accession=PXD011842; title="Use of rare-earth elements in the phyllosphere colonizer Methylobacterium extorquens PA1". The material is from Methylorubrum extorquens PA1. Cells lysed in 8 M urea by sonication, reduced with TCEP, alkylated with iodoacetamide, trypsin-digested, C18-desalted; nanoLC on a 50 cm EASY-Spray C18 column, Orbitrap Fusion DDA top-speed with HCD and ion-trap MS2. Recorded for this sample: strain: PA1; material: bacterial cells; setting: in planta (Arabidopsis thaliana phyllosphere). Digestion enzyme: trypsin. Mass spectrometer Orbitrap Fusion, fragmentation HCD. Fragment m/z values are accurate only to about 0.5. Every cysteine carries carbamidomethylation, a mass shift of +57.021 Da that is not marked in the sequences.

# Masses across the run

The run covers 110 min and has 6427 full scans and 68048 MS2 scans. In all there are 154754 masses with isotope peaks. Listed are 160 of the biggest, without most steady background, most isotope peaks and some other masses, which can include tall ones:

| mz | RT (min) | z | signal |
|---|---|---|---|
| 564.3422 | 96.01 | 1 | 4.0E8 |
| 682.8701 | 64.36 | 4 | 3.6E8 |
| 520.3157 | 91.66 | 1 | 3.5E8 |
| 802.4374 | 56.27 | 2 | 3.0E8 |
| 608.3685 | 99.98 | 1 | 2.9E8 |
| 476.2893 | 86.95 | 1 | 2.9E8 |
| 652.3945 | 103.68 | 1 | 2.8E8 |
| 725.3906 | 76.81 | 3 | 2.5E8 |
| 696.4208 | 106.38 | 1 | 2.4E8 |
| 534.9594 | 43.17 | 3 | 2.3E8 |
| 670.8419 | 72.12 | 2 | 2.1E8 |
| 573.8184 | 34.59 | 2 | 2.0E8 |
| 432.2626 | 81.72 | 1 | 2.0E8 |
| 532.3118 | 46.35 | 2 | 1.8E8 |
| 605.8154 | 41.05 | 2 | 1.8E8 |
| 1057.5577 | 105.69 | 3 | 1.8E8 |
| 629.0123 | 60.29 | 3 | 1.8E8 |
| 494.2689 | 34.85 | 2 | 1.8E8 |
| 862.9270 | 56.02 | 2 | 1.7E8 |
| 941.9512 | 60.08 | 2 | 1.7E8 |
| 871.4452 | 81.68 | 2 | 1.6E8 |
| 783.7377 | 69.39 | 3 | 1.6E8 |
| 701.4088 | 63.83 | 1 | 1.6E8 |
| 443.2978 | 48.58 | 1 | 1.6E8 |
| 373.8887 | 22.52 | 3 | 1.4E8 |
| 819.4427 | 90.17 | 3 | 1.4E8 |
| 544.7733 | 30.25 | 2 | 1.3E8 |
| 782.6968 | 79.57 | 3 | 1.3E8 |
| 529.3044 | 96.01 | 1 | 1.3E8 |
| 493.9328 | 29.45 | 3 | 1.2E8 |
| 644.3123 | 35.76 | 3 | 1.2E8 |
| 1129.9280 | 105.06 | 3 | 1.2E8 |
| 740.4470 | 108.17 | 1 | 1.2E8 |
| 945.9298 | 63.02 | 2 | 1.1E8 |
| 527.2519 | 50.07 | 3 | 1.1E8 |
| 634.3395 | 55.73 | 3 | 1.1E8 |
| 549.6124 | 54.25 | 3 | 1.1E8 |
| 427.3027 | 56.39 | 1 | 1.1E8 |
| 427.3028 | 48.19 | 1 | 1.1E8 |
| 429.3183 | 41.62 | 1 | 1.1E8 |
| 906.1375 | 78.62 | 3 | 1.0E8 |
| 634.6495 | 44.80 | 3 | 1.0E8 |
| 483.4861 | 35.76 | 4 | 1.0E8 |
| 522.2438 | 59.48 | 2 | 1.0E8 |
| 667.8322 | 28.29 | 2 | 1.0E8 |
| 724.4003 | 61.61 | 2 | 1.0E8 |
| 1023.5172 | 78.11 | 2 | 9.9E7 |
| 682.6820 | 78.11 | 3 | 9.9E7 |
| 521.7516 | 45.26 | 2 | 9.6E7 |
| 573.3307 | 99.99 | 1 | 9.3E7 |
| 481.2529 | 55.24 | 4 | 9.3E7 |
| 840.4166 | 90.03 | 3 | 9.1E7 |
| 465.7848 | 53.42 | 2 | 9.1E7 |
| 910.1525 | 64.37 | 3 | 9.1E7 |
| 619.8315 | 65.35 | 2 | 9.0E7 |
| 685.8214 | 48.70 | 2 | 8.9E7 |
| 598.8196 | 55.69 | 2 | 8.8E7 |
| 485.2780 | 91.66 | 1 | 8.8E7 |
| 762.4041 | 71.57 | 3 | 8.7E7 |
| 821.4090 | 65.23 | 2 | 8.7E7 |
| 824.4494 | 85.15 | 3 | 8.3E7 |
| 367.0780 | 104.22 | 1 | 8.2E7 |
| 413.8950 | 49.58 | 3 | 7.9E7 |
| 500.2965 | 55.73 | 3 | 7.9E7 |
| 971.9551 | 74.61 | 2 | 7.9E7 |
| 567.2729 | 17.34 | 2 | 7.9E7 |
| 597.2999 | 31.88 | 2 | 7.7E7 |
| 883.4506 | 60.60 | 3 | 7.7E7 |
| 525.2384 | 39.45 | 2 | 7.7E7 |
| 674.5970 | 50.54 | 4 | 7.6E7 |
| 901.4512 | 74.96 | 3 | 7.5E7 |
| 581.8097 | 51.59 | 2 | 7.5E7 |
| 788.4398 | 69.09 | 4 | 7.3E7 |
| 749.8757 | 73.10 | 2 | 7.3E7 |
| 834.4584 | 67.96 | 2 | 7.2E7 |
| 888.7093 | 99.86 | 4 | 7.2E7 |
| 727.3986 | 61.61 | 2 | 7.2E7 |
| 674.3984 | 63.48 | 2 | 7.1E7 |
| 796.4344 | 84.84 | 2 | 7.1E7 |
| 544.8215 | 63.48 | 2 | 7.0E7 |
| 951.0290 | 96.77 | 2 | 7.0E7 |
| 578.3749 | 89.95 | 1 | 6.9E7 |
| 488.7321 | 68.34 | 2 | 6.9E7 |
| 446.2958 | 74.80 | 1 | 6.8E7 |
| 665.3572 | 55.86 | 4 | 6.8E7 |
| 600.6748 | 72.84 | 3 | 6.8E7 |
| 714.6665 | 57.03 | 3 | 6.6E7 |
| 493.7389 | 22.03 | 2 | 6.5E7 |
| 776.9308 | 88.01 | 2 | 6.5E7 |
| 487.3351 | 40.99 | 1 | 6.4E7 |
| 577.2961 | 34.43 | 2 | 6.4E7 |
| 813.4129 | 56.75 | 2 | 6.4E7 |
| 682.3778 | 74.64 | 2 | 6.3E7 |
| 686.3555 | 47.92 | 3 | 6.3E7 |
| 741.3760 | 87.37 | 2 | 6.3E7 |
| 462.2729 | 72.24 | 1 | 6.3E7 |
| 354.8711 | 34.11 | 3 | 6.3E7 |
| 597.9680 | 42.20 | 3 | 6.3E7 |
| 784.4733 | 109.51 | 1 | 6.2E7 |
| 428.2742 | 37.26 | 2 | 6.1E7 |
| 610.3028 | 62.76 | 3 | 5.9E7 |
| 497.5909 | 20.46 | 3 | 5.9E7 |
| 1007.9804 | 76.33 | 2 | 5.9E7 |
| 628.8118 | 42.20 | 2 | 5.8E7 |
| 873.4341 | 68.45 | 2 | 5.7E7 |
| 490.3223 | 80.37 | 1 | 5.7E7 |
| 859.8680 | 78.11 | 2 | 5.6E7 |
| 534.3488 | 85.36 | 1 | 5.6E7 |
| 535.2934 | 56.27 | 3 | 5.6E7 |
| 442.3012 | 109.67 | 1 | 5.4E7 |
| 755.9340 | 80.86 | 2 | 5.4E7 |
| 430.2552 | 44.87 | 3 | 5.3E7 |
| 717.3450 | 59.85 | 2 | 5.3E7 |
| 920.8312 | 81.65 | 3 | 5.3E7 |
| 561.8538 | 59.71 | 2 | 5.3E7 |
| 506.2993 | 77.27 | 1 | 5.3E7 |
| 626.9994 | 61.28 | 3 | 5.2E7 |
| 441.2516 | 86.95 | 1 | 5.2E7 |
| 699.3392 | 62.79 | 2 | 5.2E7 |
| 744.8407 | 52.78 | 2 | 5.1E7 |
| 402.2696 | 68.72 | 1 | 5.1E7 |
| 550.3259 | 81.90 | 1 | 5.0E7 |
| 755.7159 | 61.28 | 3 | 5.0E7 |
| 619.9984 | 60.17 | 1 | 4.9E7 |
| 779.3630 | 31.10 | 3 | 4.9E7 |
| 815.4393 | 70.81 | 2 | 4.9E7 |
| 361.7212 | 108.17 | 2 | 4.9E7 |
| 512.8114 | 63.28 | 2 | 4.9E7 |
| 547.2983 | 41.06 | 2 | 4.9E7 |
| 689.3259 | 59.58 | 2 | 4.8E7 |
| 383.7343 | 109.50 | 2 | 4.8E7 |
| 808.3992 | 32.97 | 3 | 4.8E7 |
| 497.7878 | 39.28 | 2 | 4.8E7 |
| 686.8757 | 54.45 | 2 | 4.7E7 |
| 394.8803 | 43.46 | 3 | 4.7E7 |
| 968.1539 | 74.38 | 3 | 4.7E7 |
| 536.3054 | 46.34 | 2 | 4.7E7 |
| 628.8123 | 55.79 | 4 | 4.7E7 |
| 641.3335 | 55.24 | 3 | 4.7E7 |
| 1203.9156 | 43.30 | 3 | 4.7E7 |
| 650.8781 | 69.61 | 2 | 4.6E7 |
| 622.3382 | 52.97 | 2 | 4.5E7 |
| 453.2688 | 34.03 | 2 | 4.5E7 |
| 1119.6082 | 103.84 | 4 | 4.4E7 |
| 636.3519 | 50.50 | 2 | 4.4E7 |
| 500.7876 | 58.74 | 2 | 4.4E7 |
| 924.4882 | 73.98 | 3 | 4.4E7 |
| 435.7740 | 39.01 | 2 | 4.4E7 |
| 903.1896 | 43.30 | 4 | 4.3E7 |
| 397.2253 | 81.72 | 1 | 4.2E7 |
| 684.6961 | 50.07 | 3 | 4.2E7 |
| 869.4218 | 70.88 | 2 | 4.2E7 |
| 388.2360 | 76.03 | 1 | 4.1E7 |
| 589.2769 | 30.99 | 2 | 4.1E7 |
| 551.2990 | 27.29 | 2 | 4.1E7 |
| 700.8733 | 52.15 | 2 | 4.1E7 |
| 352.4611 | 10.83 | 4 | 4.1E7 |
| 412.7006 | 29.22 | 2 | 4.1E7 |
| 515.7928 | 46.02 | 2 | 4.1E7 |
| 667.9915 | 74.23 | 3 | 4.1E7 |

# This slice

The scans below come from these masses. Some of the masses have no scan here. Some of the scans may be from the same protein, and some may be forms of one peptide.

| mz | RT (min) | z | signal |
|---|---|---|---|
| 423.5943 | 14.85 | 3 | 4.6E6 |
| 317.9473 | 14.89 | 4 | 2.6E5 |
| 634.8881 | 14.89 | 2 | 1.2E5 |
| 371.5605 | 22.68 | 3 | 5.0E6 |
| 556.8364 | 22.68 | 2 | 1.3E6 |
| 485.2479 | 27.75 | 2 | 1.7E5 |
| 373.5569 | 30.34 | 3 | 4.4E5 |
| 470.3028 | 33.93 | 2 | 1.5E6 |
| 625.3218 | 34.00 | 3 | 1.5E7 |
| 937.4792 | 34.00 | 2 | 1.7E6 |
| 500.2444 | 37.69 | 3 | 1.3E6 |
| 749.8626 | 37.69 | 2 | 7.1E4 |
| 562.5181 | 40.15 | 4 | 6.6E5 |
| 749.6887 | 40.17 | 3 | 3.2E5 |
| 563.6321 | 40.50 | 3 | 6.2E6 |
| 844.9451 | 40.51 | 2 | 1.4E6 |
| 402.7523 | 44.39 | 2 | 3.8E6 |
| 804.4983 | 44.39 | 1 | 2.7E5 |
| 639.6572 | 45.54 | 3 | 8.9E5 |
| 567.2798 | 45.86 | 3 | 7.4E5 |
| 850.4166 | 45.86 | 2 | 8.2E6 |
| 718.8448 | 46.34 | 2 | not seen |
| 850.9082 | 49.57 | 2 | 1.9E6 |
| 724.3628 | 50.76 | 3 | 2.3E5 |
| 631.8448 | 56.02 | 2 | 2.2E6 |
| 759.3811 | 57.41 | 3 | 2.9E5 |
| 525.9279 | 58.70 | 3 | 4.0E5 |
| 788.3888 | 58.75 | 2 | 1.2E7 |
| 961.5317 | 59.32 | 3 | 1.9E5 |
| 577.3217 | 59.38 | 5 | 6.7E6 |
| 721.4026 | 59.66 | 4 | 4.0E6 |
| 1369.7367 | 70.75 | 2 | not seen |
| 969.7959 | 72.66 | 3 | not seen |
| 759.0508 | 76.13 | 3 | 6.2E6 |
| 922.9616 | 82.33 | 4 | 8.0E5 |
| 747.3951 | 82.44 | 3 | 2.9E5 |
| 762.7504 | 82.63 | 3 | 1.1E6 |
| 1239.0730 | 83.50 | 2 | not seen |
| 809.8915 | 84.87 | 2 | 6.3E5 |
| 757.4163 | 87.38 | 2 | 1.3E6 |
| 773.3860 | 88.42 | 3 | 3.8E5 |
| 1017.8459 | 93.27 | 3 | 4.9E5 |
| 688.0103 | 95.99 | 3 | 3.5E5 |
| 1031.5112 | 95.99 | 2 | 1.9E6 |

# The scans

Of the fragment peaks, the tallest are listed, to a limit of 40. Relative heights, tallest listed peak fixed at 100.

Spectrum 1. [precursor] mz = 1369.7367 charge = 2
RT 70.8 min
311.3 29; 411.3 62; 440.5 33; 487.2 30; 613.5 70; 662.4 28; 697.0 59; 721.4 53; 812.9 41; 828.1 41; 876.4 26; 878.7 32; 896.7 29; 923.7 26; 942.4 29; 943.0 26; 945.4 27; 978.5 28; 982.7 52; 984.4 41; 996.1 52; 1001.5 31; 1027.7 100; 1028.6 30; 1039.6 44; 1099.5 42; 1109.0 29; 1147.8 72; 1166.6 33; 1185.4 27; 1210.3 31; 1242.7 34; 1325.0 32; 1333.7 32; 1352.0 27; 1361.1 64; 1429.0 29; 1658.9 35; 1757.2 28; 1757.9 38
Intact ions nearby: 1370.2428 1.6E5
Fragment assignments: 487.2 y(4) | 1027.7 y(9) | 1242.7 y(11) +SK | 1429.0 y(13) +SV | 1757.2 y(17) | 1099.5 y(21)²⁺ | 1185.4 y(23)²⁺ +GD | 982.7 b(10) | 1361.1 precursor-H2O²⁺ | 1028.6 y(9) 13C
Candidates, best first:
1) GIAQGDVILDVAGTSVSKPSEVQAQIR 0.90

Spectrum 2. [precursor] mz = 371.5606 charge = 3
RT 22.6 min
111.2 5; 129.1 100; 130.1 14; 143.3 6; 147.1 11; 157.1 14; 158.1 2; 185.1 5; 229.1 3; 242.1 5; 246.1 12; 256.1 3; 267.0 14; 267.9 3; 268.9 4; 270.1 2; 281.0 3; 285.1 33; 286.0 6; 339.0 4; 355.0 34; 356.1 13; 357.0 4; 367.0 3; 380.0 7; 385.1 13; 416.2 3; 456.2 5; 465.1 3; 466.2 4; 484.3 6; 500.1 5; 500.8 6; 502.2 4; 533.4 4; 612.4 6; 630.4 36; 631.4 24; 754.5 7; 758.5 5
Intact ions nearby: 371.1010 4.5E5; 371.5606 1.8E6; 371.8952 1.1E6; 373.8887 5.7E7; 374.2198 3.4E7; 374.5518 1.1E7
Fragment assignments: 147.1 y(1) +K | 246.1 y(2) +V | 267.0 y(5)²⁺ +GTE | 630.4 y(6) +P | 758.5 y(7) +K | 185.1 b(2) +IA | 129.1 y(1)-H2O | 229.1 y(2)-NH3 | 157.1 a(2)
Candidates, best first:
1) IAGLKPGTEVK 0.99

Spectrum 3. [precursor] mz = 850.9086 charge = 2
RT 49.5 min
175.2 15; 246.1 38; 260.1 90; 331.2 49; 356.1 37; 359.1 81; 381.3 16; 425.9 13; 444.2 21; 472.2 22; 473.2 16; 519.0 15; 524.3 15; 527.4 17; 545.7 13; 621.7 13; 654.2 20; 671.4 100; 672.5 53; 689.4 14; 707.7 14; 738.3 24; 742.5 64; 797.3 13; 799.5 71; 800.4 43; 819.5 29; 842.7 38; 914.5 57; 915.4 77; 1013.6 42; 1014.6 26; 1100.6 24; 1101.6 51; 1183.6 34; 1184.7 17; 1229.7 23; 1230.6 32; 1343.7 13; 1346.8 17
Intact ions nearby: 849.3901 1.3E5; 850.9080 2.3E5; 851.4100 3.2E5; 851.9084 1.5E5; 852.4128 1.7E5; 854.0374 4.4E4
Fragment assignments: 175.2 y(1) +R | 246.1 y(2) +A | 671.4 y(6) | 742.5 y(7) +A | 799.5 y(8) +G | 914.5 y(9) +N(deam) | 1013.6 y(10) +V | 1100.6 y(11) +S | 1229.7 y(12) +E | 260.1 b(3) +SGD | 359.1 b(4) +V | 472.2 b(5) +I | 331.2 a(4) | 444.2 a(5) | 672.5 y(6) 13C | 800.4 y(8) 13C | 1014.6 y(10) 13C
Candidates, best first:
1) SGDVIESVN(deam)GAPVNDAR 0.95

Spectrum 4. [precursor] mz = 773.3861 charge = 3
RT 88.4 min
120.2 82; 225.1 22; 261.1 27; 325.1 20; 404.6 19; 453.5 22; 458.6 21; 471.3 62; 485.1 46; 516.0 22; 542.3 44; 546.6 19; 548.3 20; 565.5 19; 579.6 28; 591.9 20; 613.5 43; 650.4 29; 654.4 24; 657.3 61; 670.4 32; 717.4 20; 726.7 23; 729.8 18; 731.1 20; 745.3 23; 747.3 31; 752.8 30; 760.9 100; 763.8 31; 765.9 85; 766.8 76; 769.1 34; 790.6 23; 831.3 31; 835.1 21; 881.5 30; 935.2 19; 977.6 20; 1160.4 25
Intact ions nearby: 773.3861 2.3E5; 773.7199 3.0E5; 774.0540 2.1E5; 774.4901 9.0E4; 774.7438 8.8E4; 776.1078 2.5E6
Fragment assignments: 261.1 y(2) +NK | 471.3 y(4) +PI | 657.3 y(6) +DA | 485.1 b(4) | 613.5 b(6) +GA | 670.4 b(7) +G | 1160.4 b(11) | 654.4 b(12)²⁺ +F | 831.3 b(15)²⁺ +LQI | 881.5 y(8)-NH3 | 765.9 b(14)-H2O²⁺ | 542.3 y(5) or b(5) | 120.2 imm F
Candidates, best first:
1) (carb)-GRDIGAGPYDDFLQIDAPINK 0.35

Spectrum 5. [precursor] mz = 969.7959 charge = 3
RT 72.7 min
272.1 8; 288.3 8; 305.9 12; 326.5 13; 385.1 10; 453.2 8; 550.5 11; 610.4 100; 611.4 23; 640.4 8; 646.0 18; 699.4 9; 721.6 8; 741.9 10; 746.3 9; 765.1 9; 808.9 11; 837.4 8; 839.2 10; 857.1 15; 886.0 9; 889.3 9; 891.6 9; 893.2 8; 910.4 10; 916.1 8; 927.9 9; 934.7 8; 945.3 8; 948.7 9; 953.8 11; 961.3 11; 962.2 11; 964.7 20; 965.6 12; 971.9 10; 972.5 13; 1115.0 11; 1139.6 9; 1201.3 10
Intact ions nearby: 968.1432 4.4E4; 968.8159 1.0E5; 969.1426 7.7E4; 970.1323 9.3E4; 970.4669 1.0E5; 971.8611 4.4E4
Fragment assignments: 288.3 y(2) +LR | 610.4 y(5) +PPQ | 305.9 y(5)²⁺ | 837.4 y(7) +QV | 839.2 y(16)²⁺ | 953.8 y(18)²⁺ +DD | 971.9 b(19)²⁺ | 611.4 y(5) 13C
Candidates, best first:
1) (carb)-VKLDNSADDDDDSAGGPNLQQVPPQLR 0.30

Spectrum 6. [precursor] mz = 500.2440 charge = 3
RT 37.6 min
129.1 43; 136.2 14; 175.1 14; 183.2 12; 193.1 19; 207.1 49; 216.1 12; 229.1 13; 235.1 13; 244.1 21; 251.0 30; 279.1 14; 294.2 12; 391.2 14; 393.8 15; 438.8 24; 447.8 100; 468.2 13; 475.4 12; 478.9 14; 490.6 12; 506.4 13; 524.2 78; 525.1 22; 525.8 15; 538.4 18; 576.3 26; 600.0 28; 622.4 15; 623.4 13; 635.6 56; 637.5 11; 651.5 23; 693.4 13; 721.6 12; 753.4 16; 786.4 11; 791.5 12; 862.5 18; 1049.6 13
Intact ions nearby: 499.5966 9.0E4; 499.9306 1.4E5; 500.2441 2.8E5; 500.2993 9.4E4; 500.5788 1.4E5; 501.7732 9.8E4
Fragment assignments: 175.1 y(1) +R | 524.2 y(4) +GYE | 637.5 y(5) +I | 1049.6 y(9) | 235.1 b(2) +SF | 791.5 b(7) | 862.5 b(8) +A | 207.1 a(2) | 294.2 a(3) | 136.2 imm Y
Candidates, best first:
1) SFSKPEDAIGYER 0.99

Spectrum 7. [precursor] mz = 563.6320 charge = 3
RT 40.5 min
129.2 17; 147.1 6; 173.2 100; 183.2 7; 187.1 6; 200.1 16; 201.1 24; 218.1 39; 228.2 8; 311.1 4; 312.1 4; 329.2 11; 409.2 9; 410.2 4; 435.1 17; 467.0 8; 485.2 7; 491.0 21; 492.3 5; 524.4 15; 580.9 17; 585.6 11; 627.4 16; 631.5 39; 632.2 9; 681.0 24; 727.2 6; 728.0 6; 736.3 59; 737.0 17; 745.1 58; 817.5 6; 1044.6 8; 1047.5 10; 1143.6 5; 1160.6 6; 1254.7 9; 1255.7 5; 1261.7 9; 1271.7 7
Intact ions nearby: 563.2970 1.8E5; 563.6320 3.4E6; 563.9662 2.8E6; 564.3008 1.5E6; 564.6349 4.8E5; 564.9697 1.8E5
Fragment assignments: 147.1 y(1) +K | 218.1 y(2) +A | 817.5 y(7) | 409.2 y(7)²⁺ | 467.0 y(8)²⁺ +D | 1047.5 y(9) +D | 524.4 y(9)²⁺ | 1160.6 y(10) +L | 580.9 y(10)²⁺ | 1261.7 y(11) +T | 631.5 y(11)²⁺ | 681.0 y(12)²⁺ +V | 745.1 y(13)²⁺ +Q | 201.1 b(2) +TV | 329.2 b(3) +Q | 736.3 b(13)²⁺ | 200.1 y(2)-H2O | 1143.6 y(10)-NH3 | 183.2 b(2)-H2O | 311.1 b(3)-H2O | 173.2 a(2)
Candidates, best first:
1) TVQVTLDDNRTLDAK 0.99

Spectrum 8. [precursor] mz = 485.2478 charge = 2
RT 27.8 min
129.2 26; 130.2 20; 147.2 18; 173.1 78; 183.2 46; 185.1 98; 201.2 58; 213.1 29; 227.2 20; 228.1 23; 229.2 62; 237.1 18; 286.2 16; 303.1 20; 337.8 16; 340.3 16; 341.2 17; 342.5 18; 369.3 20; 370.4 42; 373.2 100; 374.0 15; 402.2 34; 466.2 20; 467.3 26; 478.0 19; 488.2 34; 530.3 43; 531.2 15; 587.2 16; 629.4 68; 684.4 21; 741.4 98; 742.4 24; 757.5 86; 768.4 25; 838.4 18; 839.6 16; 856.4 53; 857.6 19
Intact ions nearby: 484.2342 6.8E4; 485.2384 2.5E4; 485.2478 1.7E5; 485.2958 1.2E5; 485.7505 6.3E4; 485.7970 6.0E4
Fragment assignments: 147.2 y(1) +K | 373.2 y(3) +PE | 488.2 y(4) +D | 587.2 y(5) +V | 684.4 y(6) +P | 741.4 y(7) +G | 856.4 y(8) +D | 229.2 b(2) +ID | 286.2 b(3) +G | 129.2 y(1)-H2O | 838.4 y(8)-H2O | 201.2 a(2) | 742.4 y(7) 13C | 857.6 y(8) 13C
Candidates, best first:
1) IDGPVDPEK 0.99

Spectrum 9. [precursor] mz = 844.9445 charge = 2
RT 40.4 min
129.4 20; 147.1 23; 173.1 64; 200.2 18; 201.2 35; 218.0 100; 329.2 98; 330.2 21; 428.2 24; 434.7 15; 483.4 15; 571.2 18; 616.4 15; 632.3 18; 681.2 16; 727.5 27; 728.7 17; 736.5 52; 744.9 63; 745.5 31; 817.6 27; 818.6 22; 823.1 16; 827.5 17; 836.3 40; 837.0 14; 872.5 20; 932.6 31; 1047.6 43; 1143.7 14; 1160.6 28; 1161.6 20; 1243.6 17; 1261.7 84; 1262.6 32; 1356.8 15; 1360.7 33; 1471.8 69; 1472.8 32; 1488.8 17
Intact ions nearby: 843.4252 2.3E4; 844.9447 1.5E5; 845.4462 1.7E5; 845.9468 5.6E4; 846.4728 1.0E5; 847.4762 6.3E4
Same neutral mass as scan 7, at another charge and at about the same time. Shared peaks include scan 7's y(1), y(2), y(7), y(9), y(10), y(11), y(12)²⁺ and y(13)²⁺.
Fragment assignments: 147.1 y(1) +K | 218.0 y(2) +A | 817.6 y(7) | 932.6 y(8) +D | 1047.6 y(9) +D | 1160.6 y(10) +L | 1261.7 y(11) +T | 1360.7 y(12) +V | 681.2 y(12)²⁺ | 1488.8 y(13) +Q | 744.9 y(13)²⁺ | 201.2 b(2) +TV | 329.2 b(3) +Q | 428.2 b(4) +V | 872.5 b(8) | 1243.6 b(11) +NRT | 1356.8 b(12) +L | 1471.8 b(13) +D | 736.5 b(13)²⁺ | 200.2 y(2)-H2O | 727.5 b(13)-H2O²⁺ | 173.1 a(2) | 836.3 precursor-H2O²⁺ | 1161.6 y(10) 13C | 1262.6 y(11) 13C | 1472.8 b(13) 13C
Candidates, best first:
1) TVQVTLDDNRTLDAK 0.99

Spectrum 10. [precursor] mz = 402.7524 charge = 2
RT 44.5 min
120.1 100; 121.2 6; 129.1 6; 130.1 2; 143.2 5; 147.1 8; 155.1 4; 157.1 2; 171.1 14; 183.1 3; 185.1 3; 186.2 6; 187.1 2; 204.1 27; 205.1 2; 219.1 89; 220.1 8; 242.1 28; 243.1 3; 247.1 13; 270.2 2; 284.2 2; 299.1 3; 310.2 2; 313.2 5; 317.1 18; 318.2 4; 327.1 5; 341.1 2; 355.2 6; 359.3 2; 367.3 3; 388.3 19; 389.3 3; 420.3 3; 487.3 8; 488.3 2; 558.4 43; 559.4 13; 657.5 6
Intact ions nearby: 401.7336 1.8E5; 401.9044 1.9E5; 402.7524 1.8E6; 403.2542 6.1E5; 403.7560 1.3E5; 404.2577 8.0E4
Fragment assignments: 147.1 y(1) +K | 204.1 y(2) +G | 317.1 y(3) +L | 388.3 y(4) +A | 487.3 y(5) +V | 558.4 y(6) +A | 657.5 y(7) +V | 247.1 b(2) +FV | 488.3 b(5) +AVA | 129.1 y(1)-H2O | 219.1 a(2) | 559.4 y(6) 13C
Candidates, best first:
1) FVAVALGK 0.99

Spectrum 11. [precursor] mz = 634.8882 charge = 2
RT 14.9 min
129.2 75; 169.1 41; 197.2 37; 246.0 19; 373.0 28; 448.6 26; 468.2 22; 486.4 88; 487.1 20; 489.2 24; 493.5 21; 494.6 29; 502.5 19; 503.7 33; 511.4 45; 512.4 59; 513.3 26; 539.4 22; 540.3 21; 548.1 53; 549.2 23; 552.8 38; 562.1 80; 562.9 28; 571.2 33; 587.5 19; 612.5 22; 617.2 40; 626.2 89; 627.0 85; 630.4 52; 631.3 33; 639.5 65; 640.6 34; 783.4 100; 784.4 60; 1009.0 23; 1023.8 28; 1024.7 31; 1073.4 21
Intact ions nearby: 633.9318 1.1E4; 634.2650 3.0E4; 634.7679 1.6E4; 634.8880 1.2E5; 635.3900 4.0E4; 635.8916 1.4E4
Fragment assignments: 246.0 y(2) +VK | 630.4 y(6) | 511.4 b(5) | 639.5 b(6) +K | 1023.8 b(10) | 512.4 b(10)²⁺ | 562.1 b(11)²⁺ +V | 612.5 y(6)-H2O | 493.5 b(5)-H2O | 494.6 b(5)-NH3 | 129.2 a(1) | 626.2 precursor-H2O²⁺ | 640.6 b(6) 13C
Candidates, best first:
1) RIAGLKPGTEVK 0.90

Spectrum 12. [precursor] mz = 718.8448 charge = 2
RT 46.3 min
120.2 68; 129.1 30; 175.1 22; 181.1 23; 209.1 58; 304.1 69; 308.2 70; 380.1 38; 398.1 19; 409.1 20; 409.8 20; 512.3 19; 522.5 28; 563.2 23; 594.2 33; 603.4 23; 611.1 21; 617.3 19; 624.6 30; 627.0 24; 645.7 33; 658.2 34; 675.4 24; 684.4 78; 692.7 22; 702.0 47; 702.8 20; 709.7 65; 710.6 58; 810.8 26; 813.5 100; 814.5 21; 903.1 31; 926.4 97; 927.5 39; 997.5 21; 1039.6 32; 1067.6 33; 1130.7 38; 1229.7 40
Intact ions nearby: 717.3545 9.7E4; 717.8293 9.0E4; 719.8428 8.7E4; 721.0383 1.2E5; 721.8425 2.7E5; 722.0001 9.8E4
Fragment assignments: 175.1 y(1) +R | 304.1 y(2) +E | 684.4 y(6) | 813.5 y(7) +E | 926.4 y(8) +I | 1039.6 y(9) +L | 594.2 y(10)²⁺ +F | 398.1 b(3) +YSF | 624.6 b(5) +LI | 380.1 b(3)-H2O | 709.7 precursor-H2O²⁺ | 120.2 imm F | 814.5 y(7) 13C | 927.5 y(8) 13C
Candidates, best first:
1) YSFLIEGHADER 0.99

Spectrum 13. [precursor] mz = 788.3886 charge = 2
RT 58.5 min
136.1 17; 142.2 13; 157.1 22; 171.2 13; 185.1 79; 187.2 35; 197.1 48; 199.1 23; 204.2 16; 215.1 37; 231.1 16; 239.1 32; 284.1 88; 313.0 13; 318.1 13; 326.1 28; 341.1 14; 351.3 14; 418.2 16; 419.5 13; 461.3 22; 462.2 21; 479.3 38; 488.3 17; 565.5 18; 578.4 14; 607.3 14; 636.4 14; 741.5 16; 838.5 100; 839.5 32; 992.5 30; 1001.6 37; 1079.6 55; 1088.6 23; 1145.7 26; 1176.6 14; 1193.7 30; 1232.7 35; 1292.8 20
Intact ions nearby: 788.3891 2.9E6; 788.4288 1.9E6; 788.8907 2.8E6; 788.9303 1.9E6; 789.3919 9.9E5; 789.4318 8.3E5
Fragment assignments: 204.2 y(2) +GK | 351.3 y(3) +F | 479.3 y(4) +Q | 578.4 y(5) +V | 741.5 y(6) +Y | 838.5 y(7) +P | 1001.6 y(8) +Y | 1088.6 y(9) +S | 1145.7 y(10) +G | 1232.7 y(11) +S | 215.1 b(2) +IT | 488.3 b(5) +ESG | 461.3 y(4)-H2O | 197.1 b(2)-H2O | 326.1 b(3)-H2O | 1079.6 b(10)-H2O | 187.2 a(2) | 136.1 imm Y | 839.5 y(7) 13C
Candidates, best first:
1) ITESGSYPYVQFGK 0.99

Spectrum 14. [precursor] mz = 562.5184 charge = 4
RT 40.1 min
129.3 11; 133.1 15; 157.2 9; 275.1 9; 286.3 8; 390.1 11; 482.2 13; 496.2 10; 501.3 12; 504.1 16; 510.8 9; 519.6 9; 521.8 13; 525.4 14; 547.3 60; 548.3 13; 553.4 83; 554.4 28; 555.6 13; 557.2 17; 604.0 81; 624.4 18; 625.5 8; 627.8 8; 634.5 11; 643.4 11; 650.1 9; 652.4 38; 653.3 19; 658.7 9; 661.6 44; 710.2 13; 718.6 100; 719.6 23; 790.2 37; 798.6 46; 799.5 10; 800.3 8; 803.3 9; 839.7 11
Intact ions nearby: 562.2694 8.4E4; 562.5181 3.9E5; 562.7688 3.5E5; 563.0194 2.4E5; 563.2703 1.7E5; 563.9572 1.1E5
Fragment assignments: 547.3 y(8)²⁺ | 604.0 y(9)²⁺ +I | 661.6 y(10)²⁺ +D | 718.6 y(11)²⁺ +N | 798.6 y(12)²⁺ +C | 286.3 b(2) +ER | 482.2 b(4) +PV | 553.4 b(5) +A | 652.4 b(6) +V | 624.4 a(6) | 554.4 b(5) 13C | 653.3 b(6) 13C
Candidates, best first:
1) ERPVAVCNDISCWSQNRR 0.99

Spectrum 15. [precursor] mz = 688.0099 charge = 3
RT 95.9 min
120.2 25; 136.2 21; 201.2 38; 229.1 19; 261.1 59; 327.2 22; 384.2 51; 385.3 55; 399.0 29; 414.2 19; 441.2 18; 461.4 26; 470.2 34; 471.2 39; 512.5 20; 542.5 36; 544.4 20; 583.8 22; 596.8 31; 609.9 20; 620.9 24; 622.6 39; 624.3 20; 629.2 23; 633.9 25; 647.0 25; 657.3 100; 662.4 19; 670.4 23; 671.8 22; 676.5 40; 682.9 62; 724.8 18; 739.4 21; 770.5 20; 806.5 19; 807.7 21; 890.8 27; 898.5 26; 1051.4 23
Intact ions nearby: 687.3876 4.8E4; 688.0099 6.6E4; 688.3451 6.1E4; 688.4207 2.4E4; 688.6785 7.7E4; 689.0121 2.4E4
Fragment assignments: 261.1 y(2) +NK | 471.2 y(4) +PI | 542.5 y(5) +A | 657.3 y(6) +D | 770.5 y(7) +I | 898.5 y(8) +Q | 229.1 b(2) +DI | 414.2 b(5) +GAG | 1051.4 b(10) | 647.0 b(12)²⁺ +LQ | 201.2 a(2) | 120.2 imm F | 136.2 imm Y
Candidates, best first:
1) DIGAGPYDDFLQIDAPINK 0.99

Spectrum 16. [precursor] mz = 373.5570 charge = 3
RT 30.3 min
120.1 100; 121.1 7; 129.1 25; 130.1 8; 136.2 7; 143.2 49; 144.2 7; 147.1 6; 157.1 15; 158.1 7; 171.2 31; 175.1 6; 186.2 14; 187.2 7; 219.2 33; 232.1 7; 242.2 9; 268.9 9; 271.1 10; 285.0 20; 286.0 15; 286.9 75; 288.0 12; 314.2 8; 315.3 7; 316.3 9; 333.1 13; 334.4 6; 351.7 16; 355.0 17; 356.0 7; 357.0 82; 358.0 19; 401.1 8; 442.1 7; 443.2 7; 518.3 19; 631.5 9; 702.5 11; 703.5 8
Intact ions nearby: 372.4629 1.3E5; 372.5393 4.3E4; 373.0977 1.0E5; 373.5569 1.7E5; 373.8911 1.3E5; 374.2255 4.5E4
Compared with scan 10, this peptide measures about 314.16 Da heavier. Shifted by that mass: that scan's y(2) to 518.3 (y(5) here), y(3) to 631.5 (y(6) here), y(4) to 702.5 (y(7) here).
Fragment assignments: 333.1 y(3) +KEG | 518.3 y(5) +GK | 631.5 y(6) +L | 316.3 y(6)²⁺ | 702.5 y(7) +A | 351.7 y(7)²⁺ | 219.2 a(2) | 120.1 imm F
Candidates, best first:
1) FVAVALGKKEG 0.75

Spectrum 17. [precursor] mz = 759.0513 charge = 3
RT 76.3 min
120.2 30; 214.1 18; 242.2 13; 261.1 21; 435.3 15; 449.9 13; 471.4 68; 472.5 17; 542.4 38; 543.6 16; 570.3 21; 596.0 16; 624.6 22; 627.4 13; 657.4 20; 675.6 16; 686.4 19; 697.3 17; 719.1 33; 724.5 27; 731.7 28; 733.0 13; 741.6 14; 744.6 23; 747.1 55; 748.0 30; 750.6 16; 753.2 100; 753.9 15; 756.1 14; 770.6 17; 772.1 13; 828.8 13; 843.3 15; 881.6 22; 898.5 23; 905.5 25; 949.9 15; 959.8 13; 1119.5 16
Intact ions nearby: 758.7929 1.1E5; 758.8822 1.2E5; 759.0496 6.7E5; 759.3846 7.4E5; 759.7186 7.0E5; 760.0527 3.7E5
Compared with scan 15, this peptide measures about 213.12 Da heavier. The peaks in common include scan 15's y(2), y(4), y(5), y(6), y(7) and y(8). Shifted by that mass: scan 15's b(5) to 627.4 (b(7) here).
Fragment assignments: 261.1 y(2) +NK | 471.4 y(4) +PI | 542.4 y(5) +A | 657.4 y(6) +D | 770.6 y(7) +I | 898.5 y(8) +Q | 449.9 y(8)²⁺ | 214.1 b(2) +GR | 570.3 b(6) | 627.4 b(7) +G | 724.5 b(8) +P | 881.6 y(8)-NH3 | 744.6 b(14)-H2O²⁺ | 120.2 imm F | 472.5 y(4) 13C | 543.6 y(5) 13C
Candidates, best first:
1) GRDIGAGPYDDFLQIDAPINK 0.99

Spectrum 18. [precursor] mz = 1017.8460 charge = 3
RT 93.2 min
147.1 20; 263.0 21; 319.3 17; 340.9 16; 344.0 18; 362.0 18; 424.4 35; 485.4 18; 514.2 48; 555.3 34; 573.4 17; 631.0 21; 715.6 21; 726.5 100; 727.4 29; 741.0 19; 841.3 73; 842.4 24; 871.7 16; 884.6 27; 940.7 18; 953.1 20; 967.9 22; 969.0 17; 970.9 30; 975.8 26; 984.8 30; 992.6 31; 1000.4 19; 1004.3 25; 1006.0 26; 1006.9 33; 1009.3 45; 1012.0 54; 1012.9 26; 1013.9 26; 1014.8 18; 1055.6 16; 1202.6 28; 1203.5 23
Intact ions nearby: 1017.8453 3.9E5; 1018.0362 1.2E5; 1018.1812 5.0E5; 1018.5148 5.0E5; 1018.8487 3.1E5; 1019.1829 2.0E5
Fragment assignments: 147.1 y(1) +K | 514.2 y(6) | 726.5 y(8) +PD | 841.3 y(9) +D | 1055.6 y(11) +DV | 1202.6 y(12) +M(ox) | 1000.4 y(21)²⁺ | 555.3 b(6) | 1012.0 precursor-H2O³⁺ | 727.4 y(8) 13C | 842.4 y(9) 13C | 1203.5 y(12) 13C
Candidates, best first:
1) LGLSLAPASEIGLGDEGVAVM(ox)DVDPDGPAAAK 0.45
2) LGLSLAPASELGLGDEGVAVM(ox)DVDPDGPAAAK 0.45
Mass alone cannot separate the I and L versions.

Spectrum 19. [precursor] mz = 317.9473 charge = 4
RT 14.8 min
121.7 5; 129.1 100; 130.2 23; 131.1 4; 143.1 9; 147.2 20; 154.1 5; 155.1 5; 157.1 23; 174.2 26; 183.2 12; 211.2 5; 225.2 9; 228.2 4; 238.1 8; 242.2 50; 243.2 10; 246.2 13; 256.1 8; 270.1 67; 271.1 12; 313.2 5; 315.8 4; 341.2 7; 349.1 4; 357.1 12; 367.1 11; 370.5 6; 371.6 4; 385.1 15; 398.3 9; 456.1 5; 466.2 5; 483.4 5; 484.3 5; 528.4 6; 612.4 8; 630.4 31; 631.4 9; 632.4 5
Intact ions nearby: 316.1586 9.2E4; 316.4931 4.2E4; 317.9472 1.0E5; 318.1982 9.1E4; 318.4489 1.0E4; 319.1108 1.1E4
Compared with scan 2, this peptide measures about 156.10 Da heavier. Recurring here: that scan's y(1), y(2) and y(6). Moved by the same mass: scan 2's b(2) to 341.2 (b(3) here).
Fragment assignments: 147.2 y(1) +K | 246.2 y(2) +V | 630.4 y(6) | 315.8 y(6)²⁺ | 270.1 b(2) +RI | 341.2 b(3) +A | 398.3 b(4) +G | 228.2 y(2)-H2O | 612.4 y(6)-H2O | 242.2 a(2) | 483.4 a(5) | 129.1 a(1) or y(1)-H2O | 631.4 y(6) 13C
Candidates, best first:
1) RIAGLKPGTEVK 0.99

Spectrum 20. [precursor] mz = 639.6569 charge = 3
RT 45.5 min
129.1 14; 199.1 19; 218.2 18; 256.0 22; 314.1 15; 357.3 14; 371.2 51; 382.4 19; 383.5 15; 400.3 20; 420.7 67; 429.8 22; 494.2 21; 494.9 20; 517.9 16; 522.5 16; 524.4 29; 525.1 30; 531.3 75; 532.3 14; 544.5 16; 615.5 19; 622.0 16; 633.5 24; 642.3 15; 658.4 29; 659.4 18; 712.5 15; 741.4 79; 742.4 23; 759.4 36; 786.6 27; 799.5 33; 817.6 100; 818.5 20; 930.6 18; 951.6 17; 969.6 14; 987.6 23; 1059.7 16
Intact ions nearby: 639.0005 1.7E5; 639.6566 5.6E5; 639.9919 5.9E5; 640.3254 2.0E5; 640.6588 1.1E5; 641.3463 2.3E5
Fragment assignments: 218.2 y(2) +AK | 531.3 y(5) +PTD | 817.6 y(8) +GTQ | 930.6 y(9) +L | 1059.7 y(10) +E | 658.4 b(7) | 759.4 b(8) +T | 429.8 b(9)²⁺ +V | 987.6 b(10) +E | 494.2 b(10)²⁺ | 129.1 y(1)-H2O | 642.3 y(6)-NH3 | 799.5 y(8)-H2O | 741.4 b(8)-H2O | 420.7 b(9)-H2O²⁺ | 969.6 b(10)-H2O | 532.3 y(5) 13C | 742.4 b(8)-H2O 13C | 818.5 y(8) 13C
Candidates, best first:
1) (carb)-GGKSDVATVELGTQPTDAK 0.80

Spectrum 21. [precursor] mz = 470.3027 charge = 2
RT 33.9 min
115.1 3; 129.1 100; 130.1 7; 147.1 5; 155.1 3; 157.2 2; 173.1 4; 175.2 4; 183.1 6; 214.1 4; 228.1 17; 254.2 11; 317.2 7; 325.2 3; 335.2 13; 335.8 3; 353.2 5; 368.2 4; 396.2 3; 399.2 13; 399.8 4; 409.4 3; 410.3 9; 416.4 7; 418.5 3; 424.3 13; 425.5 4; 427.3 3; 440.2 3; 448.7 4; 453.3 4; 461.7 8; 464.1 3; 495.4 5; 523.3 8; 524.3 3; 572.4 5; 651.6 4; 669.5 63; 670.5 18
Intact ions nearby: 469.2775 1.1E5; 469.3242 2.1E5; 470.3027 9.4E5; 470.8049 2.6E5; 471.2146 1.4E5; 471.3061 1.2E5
Fragment assignments: 147.1 y(1) +K | 317.2 y(3) +AV | 416.4 y(4) +V | 572.4 y(6) +GV | 669.5 y(7) +P | 335.2 y(7)²⁺ | 368.2 b(3) +(carb)-VKP | 129.1 y(1)-H2O | 228.1 y(2)-H2O | 254.2 b(2)-NH3 | 115.1 a(1) | 399.2 y(8)²⁺ or y(4)-NH3 | 670.5 y(7) 13C
Candidates, best first:
1) (carb)-VKPGVVAVK 0.90

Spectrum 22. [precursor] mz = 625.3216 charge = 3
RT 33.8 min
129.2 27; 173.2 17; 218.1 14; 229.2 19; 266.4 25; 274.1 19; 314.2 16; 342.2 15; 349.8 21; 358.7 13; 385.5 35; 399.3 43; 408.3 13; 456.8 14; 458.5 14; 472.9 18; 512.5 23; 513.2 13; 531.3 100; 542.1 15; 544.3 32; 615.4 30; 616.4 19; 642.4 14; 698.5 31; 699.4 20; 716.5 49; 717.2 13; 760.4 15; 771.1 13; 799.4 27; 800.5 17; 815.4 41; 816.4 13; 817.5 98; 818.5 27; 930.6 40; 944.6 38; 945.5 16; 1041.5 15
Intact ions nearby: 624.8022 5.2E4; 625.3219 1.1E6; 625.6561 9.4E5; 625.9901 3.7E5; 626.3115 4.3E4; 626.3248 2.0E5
Fragment assignments: 531.3 y(5) | 266.4 y(5)²⁺ | 760.4 y(7) +TQ | 817.5 y(8) +G | 930.6 y(9) +L | 544.3 b(6) | 615.4 b(7) +A | 716.5 b(8) +T | 358.7 b(8)²⁺ | 815.4 b(9) +V | 408.3 b(9)²⁺ | 944.6 b(10) +E | 472.9 b(10)²⁺ | 129.2 y(1)-H2O | 642.4 y(6)-NH3 | 799.4 y(8)-H2O | 456.8 y(9)-H2O²⁺ | 698.5 b(8)-H2O | 399.3 b(9)-H2O²⁺ | 218.1 y(2) or y(4)²⁺ | 800.5 y(8)-H2O 13C | 818.5 y(8) 13C | 945.5 b(10) 13C
Candidates, best first:
1) GGKSDVATVELGTQPTDAK 0.99

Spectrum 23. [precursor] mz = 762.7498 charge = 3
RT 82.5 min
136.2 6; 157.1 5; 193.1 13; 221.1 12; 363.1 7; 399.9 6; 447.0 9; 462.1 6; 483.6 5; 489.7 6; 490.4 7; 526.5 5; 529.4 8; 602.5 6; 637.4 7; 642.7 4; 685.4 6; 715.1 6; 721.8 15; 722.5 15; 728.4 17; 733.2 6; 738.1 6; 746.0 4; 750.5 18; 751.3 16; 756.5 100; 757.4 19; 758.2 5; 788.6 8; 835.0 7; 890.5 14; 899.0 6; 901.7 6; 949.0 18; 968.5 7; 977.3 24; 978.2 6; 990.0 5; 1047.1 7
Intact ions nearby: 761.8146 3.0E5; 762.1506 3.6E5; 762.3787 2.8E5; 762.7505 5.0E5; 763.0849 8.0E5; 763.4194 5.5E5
Fragment assignments: 602.5 y(6) | 788.6 y(8) +AD | 901.7 y(9) +I | 721.8 y(14)²⁺ | 835.0 y(16)²⁺ +VQ | 899.0 y(17)²⁺ +Q | 949.0 y(18)²⁺ +V | 977.3 y(19)²⁺ +G | 221.1 b(2) +GY | 490.4 b(5) +LGV | 193.1 a(2) | 890.5 y(17)-H2O²⁺ or y(17)-NH3²⁺ | 756.5 precursor-H2O³⁺ | 136.2 imm Y
Candidates, best first:
1) GYLGVQVQPVTKDIADGLGLDK 0.90

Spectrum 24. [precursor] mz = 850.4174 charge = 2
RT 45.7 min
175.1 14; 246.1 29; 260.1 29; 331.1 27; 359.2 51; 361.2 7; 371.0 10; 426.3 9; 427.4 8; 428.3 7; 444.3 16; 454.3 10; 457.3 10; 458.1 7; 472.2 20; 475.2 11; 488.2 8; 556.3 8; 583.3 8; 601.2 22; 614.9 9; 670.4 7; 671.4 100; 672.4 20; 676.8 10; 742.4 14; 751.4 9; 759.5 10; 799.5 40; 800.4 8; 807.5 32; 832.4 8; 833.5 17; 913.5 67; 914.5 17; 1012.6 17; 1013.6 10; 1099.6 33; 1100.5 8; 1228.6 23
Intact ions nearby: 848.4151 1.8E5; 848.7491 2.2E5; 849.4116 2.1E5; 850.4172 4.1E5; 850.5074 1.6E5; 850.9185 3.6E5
Against scan 3, the neutral mass is about 0.98 Da lighter. Shared peaks include scan 3's b(3), b(4), b(5), y(1), y(2), y(6), y(7) and y(8).
Fragment assignments: 175.1 y(1) +R | 246.1 y(2) +A | 361.2 y(3) +D | 475.2 y(4) +N | 671.4 y(6) +PV | 742.4 y(7) +A | 799.5 y(8) +G | 913.5 y(9) +N | 1012.6 y(10) +V | 1099.6 y(11) +S | 1228.6 y(12) +E | 614.9 y(12)²⁺ | 260.1 b(3) +SGD | 359.2 b(4) +V | 472.2 b(5) +I | 601.2 b(6) +E | 556.3 y(5)-H2O | 454.3 b(5)-H2O | 583.3 b(6)-H2O | 670.4 b(7)-H2O | 331.1 a(4) | 444.3 a(5) | 457.3 y(9)²⁺ or y(4)-H2O | 672.4 y(6) 13C | 800.4 y(8) 13C | 914.5 y(9) 13C | 1013.6 y(10) 13C | 1100.5 y(11) 13C
Candidates, best first:
1) SGDVIESVNGAPVNDAR 0.99

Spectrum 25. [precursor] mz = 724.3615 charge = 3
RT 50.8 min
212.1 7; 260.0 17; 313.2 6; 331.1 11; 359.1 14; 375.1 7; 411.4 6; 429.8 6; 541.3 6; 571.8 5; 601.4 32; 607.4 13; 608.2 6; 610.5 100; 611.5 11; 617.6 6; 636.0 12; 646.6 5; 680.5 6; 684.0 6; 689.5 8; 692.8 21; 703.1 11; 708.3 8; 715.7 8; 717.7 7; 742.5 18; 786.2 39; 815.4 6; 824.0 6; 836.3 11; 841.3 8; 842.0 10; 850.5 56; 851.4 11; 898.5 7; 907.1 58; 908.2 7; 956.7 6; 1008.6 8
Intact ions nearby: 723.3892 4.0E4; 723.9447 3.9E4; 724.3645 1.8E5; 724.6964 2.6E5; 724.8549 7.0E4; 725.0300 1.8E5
Against scan 24, the neutral mass is about 471.24 Da heavier. The peaks in common include that scan's b(3), b(4) and b(6). Shifted by that mass, divided by the ion's charge: scan 24's y(12)²⁺ to 850.5 (y(16)²⁺ here).
Fragment assignments: 375.1 y(3) +LSR | 571.8 y(10)²⁺ | 607.4 y(11)²⁺ +A | 636.0 y(12)²⁺ +G | 692.8 y(13)²⁺ +N | 742.5 y(14)²⁺ +V | 786.2 y(15)²⁺ +S | 850.5 y(16)²⁺ +E | 907.1 y(17)²⁺ +I | 956.7 y(18)²⁺ +V | 260.0 b(3) +SGD | 359.1 b(4) +V | 601.4 b(6) +IE | 815.4 y(7)-NH3 | 331.1 a(4)
Candidates, best first:
1) SGDVIESVNGAPVNDARDLSR 0.99

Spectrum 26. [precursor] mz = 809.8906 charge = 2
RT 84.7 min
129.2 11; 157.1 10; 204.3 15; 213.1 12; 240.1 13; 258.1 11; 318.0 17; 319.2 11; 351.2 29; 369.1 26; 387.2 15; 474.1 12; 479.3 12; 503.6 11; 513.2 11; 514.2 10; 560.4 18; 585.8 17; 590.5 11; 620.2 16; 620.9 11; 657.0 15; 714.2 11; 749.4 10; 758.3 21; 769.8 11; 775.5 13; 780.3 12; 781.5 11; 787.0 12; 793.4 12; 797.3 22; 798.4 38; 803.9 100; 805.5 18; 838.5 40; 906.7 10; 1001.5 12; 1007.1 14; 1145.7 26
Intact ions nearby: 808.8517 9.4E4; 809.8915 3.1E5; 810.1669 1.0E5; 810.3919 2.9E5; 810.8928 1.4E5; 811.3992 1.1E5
Relative to scan 13, this peptide measures about 43.00 Da heavier. Shared peaks include that scan's y(2), y(3), y(4), y(7), y(8) and y(10). Moved by the same mass: that scan's b(2) to 258.1.
Fragment assignments: 204.3 y(2) +GK | 351.2 y(3) +F | 479.3 y(4) +Q | 838.5 y(7) +PYV | 1001.5 y(8) +Y | 1145.7 y(10) +GS | 157.1 b(1) +(carb)-I | 258.1 b(2) +T | 387.2 b(3) +E | 474.1 b(4) +S | 560.4 y(5)-H2O | 240.1 b(2)-H2O | 513.2 b(5)-H2O | 129.2 a(1) or y(1)-H2O
Candidates, best first:
1) (carb)-ITESGSYPYVQFGK 0.85

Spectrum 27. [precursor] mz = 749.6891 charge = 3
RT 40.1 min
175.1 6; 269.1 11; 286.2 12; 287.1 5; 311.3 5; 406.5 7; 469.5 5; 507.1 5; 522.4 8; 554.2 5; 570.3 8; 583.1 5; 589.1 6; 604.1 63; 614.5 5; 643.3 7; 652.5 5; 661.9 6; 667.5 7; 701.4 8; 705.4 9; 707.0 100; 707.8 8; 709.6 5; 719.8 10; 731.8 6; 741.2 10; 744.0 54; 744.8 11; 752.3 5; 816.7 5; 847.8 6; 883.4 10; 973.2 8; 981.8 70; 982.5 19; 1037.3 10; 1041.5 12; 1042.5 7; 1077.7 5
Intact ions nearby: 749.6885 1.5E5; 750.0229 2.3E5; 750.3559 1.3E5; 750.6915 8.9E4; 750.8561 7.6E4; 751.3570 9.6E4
Fragment assignments: 175.1 y(1) +R | 604.1 y(9)²⁺ | 847.8 y(13)²⁺ | 883.4 y(14)²⁺ +A | 981.8 y(16)²⁺ +PV | 707.0 y(17)³⁺ +R | 286.2 b(2) +ER | 1041.5 b(9) | 701.4 b(12)²⁺ +ISC | 1037.3 b(17)²⁺ | 643.3 y(5)-NH3 | 269.1 b(2)-NH3 | 744.0 precursor-H2O³⁺ | 1042.5 b(9) 13C
Candidates, best first:
1) ERPVAVCNDISCWSQNRR 0.99

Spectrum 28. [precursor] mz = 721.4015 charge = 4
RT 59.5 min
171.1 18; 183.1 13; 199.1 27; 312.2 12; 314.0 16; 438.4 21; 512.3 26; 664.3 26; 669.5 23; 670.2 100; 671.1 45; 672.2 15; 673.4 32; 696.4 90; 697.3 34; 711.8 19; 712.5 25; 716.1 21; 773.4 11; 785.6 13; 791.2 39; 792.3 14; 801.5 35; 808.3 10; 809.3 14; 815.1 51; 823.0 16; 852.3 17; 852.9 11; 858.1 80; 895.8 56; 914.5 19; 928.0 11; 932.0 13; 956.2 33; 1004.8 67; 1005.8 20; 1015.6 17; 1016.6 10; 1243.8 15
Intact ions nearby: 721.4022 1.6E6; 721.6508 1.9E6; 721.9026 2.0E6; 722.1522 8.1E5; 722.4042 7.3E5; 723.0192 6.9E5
Fragment assignments: 669.5 y(7) | 956.2 y(19)²⁺ | 1004.8 y(20)²⁺ +P | 670.2 y(20)³⁺ | 791.2 y(23)³⁺ +PEH | 815.1 y(24)³⁺ +A | 858.1 y(25)³⁺ +E | 895.8 y(26)³⁺ +I | 928.0 y(27)³⁺ +P | 199.1 b(2) +TP | 312.2 b(3) +I | 512.3 b(5) +EA | 438.4 b(8)²⁺ +PEH | 773.4 b(15)²⁺ | 823.0 b(16)²⁺ +V | 696.4 b(20)³⁺ | 171.1 a(2)
Candidates, best first:
1) TPIEAPEHPPGSFANVVDKVKPGVVAVK 0.90

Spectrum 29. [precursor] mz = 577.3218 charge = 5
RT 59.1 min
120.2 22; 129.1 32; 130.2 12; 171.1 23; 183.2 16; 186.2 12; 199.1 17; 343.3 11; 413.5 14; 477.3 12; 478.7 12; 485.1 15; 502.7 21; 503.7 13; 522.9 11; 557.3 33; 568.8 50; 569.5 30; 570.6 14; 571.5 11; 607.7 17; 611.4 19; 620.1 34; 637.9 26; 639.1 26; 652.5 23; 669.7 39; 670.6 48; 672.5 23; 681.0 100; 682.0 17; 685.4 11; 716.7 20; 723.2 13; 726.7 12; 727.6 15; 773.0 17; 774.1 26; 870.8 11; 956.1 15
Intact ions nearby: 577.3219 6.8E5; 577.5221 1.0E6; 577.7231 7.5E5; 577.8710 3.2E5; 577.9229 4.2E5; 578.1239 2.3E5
Fragment assignments: 620.1 y(12)²⁺ | 726.7 y(14)²⁺ +NV | 557.3 y(16)³⁺ +FA | 956.1 y(19)²⁺ +PGS | 637.9 y(19)³⁺ | 199.1 b(2) +TP | 681.0 b(13)²⁺ | 716.7 b(14)²⁺ +A | 129.1 y(1)-H2O | 652.5 y(7)-NH3 | 171.1 a(2) | 669.7 y(13)²⁺ or y(7) | 120.2 imm F
Candidates, best first:
1) TPIEAPEHPPGSFANVVDKVKPGVVAVK 0.90

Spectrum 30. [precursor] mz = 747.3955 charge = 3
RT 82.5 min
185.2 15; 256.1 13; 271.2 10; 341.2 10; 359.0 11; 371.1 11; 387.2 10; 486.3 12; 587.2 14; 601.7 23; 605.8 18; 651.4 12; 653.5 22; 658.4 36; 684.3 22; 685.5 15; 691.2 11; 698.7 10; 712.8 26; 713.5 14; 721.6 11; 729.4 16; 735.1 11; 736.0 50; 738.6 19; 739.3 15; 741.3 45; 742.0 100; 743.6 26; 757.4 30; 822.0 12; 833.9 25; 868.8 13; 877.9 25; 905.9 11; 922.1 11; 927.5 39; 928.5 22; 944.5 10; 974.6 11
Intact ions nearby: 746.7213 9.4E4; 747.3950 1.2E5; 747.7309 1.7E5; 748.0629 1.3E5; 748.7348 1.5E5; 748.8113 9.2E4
Fragment assignments: 587.2 y(5) | 658.4 y(6) +A | 757.4 y(7) +V | 743.6 y(13)²⁺ | 877.9 y(15)²⁺ +LR | 927.5 y(16)²⁺ +V | 387.2 b(4) | 486.3 b(5) +V | 271.2 y(2)-NH3 | 256.1 b(3)-H2O | 741.3 precursor-H2O³⁺
Candidates, best first:
1) DTGIVLRPEDCNLVADAIIR 0.90

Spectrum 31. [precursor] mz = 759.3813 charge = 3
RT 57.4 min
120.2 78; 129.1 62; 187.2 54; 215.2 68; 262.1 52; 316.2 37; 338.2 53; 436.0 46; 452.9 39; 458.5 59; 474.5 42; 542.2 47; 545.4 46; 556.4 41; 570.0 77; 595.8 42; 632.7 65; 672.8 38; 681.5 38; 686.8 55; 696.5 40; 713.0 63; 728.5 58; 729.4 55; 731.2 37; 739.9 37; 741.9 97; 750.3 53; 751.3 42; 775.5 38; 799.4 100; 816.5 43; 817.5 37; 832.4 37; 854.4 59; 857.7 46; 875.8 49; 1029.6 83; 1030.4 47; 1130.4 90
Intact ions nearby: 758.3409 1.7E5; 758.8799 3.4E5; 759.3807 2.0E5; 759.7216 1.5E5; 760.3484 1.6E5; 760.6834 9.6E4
Fragment assignments: no assignments
Candidates, best first: not identified

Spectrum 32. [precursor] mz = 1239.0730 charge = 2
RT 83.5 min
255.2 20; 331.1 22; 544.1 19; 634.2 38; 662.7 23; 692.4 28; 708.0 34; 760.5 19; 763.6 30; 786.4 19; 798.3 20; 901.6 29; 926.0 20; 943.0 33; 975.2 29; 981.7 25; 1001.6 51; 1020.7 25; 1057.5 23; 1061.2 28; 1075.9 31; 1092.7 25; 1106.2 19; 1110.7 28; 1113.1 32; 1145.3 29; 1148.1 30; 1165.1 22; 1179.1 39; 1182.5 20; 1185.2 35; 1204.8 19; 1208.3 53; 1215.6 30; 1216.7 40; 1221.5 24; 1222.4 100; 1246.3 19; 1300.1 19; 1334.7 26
Fragment assignments: no assignments
Candidates, best first: no reliable match

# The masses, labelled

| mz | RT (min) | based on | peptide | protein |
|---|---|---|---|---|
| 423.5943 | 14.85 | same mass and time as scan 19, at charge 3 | RIAGLKPGTEVK | degP |
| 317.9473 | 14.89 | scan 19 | RIAGLKPGTEVK | degP |
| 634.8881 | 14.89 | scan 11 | RIAGLKPGTEVK | degP |
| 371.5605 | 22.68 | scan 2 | IAGLKPGTEVK | degP |
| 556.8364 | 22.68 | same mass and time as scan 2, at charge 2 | IAGLKPGTEVK | degP |
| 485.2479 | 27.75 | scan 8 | IDGPVDPEK | Cobalamin biosynthesis protein CobW (A0A1S1P1V2) |
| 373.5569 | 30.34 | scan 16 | FVAVALGKKEG (uncertain) | degP, if the peptide is right |
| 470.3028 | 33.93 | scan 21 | (carb)-VKPGVVAVK | degP |
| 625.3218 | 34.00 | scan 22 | GGKSDVATVELGTQPTDAK | degP |
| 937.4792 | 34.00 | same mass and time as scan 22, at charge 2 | GGKSDVATVELGTQPTDAK | degP |
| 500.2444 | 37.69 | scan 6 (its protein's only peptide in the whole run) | SFSKPEDAIGYER | croA (rests on one peptide) |
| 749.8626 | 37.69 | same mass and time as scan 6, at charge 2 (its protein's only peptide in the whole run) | SFSKPEDAIGYER | croA (rests on one peptide) |
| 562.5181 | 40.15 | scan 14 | ERPVAVCNDISCWSQNRR | pal |
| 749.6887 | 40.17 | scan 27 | ERPVAVCNDISCWSQNRR | pal |
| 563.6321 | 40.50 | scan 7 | TVQVTLDDNRTLDAK | degP |
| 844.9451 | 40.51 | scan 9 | TVQVTLDDNRTLDAK | degP |
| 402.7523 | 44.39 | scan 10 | FVAVALGK | degP |
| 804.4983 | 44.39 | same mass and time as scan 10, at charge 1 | FVAVALGK | degP |
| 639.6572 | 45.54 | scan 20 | (carb)-GGKSDVATVELGTQPTDAK (uncertain) | degP, if the peptide is right |
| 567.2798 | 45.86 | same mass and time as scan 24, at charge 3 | SGDVIESVNGAPVNDAR | degP |
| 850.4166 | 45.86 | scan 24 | SGDVIESVNGAPVNDAR | degP |
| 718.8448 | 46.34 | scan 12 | YSFLIEGHADER | pal |
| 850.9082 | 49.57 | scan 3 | SGDVIESVN(deam)GAPVNDAR | degP |
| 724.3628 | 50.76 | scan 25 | SGDVIESVNGAPVNDARDLSR | degP |
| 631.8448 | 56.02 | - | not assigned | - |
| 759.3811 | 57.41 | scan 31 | not assigned | - |
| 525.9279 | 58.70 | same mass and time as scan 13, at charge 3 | ITESGSYPYVQFGK | degP |
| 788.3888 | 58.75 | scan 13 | ITESGSYPYVQFGK | degP |
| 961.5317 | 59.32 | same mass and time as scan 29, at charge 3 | TPIEAPEHPPGSFANVVDKVKPGVVAVK | degP |
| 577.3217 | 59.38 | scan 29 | TPIEAPEHPPGSFANVVDKVKPGVVAVK | degP |
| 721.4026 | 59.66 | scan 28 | TPIEAPEHPPGSFANVVDKVKPGVVAVK | degP |
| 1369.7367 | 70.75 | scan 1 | GIAQGDVILDVAGTSVSKPSEVQAQIR | degP |
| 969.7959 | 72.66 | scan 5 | (carb)-VKLDNSADDDDDSAGGPNLQQVPPQLR (only a guess) | degP, if the peptide is right |
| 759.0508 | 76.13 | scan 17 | GRDIGAGPYDDFLQIDAPINK | degP |
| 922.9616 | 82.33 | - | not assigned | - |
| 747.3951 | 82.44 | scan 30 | DTGIVLRPEDCNLVADAIIR | Putative ferredoxin--nitrite reductase (NirA-like) (A0A2N9AJL8) |
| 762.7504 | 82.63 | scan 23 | GYLGVQVQPVTKDIADGLGLDK | degP |
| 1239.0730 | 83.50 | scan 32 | not assigned | - |
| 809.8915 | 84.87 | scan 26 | (carb)-ITESGSYPYVQFGK | degP |
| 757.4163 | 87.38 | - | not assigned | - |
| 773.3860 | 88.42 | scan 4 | (carb)-GRDIGAGPYDDFLQIDAPINK (only a guess) | degP, if the peptide is right |
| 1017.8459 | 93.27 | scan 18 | LGLSLAPASEIGLGDEGVAVM(ox)DVDPDGPAAAK (I or L uncertain) | degP |
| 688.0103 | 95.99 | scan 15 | DIGAGPYDDFLQIDAPINK | degP |
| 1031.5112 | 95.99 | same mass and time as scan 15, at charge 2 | DIGAGPYDDFLQIDAPINK | degP |

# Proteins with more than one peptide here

- Scans 1, 2, 3, 7, 9, 10, 11, 13, 15, 17, 18, 19, 21, 22, 23, 24, 25, 26, 28 and 29: 15 peptides of Probable periplasmic serine endoprotease DegP-like (degP, A0A1P8QMN7, Methylorubrum extorquens). These scans cover residues 43-70, 149-163, 178-191, 222-242, 298-319, 341-373, 379-397, 412-470 and 493-500 of its 503 residues. Scans 4, 5, 16 and 20 may belong here too.
- Scans 12, 14 and 27: 2 peptides of Peptidoglycan-associated lipoprotein (pal, A0AAX3WF52, Methylorubrum extorquens). These scans cover residues 92-103 and 142-159 of its 170 residues.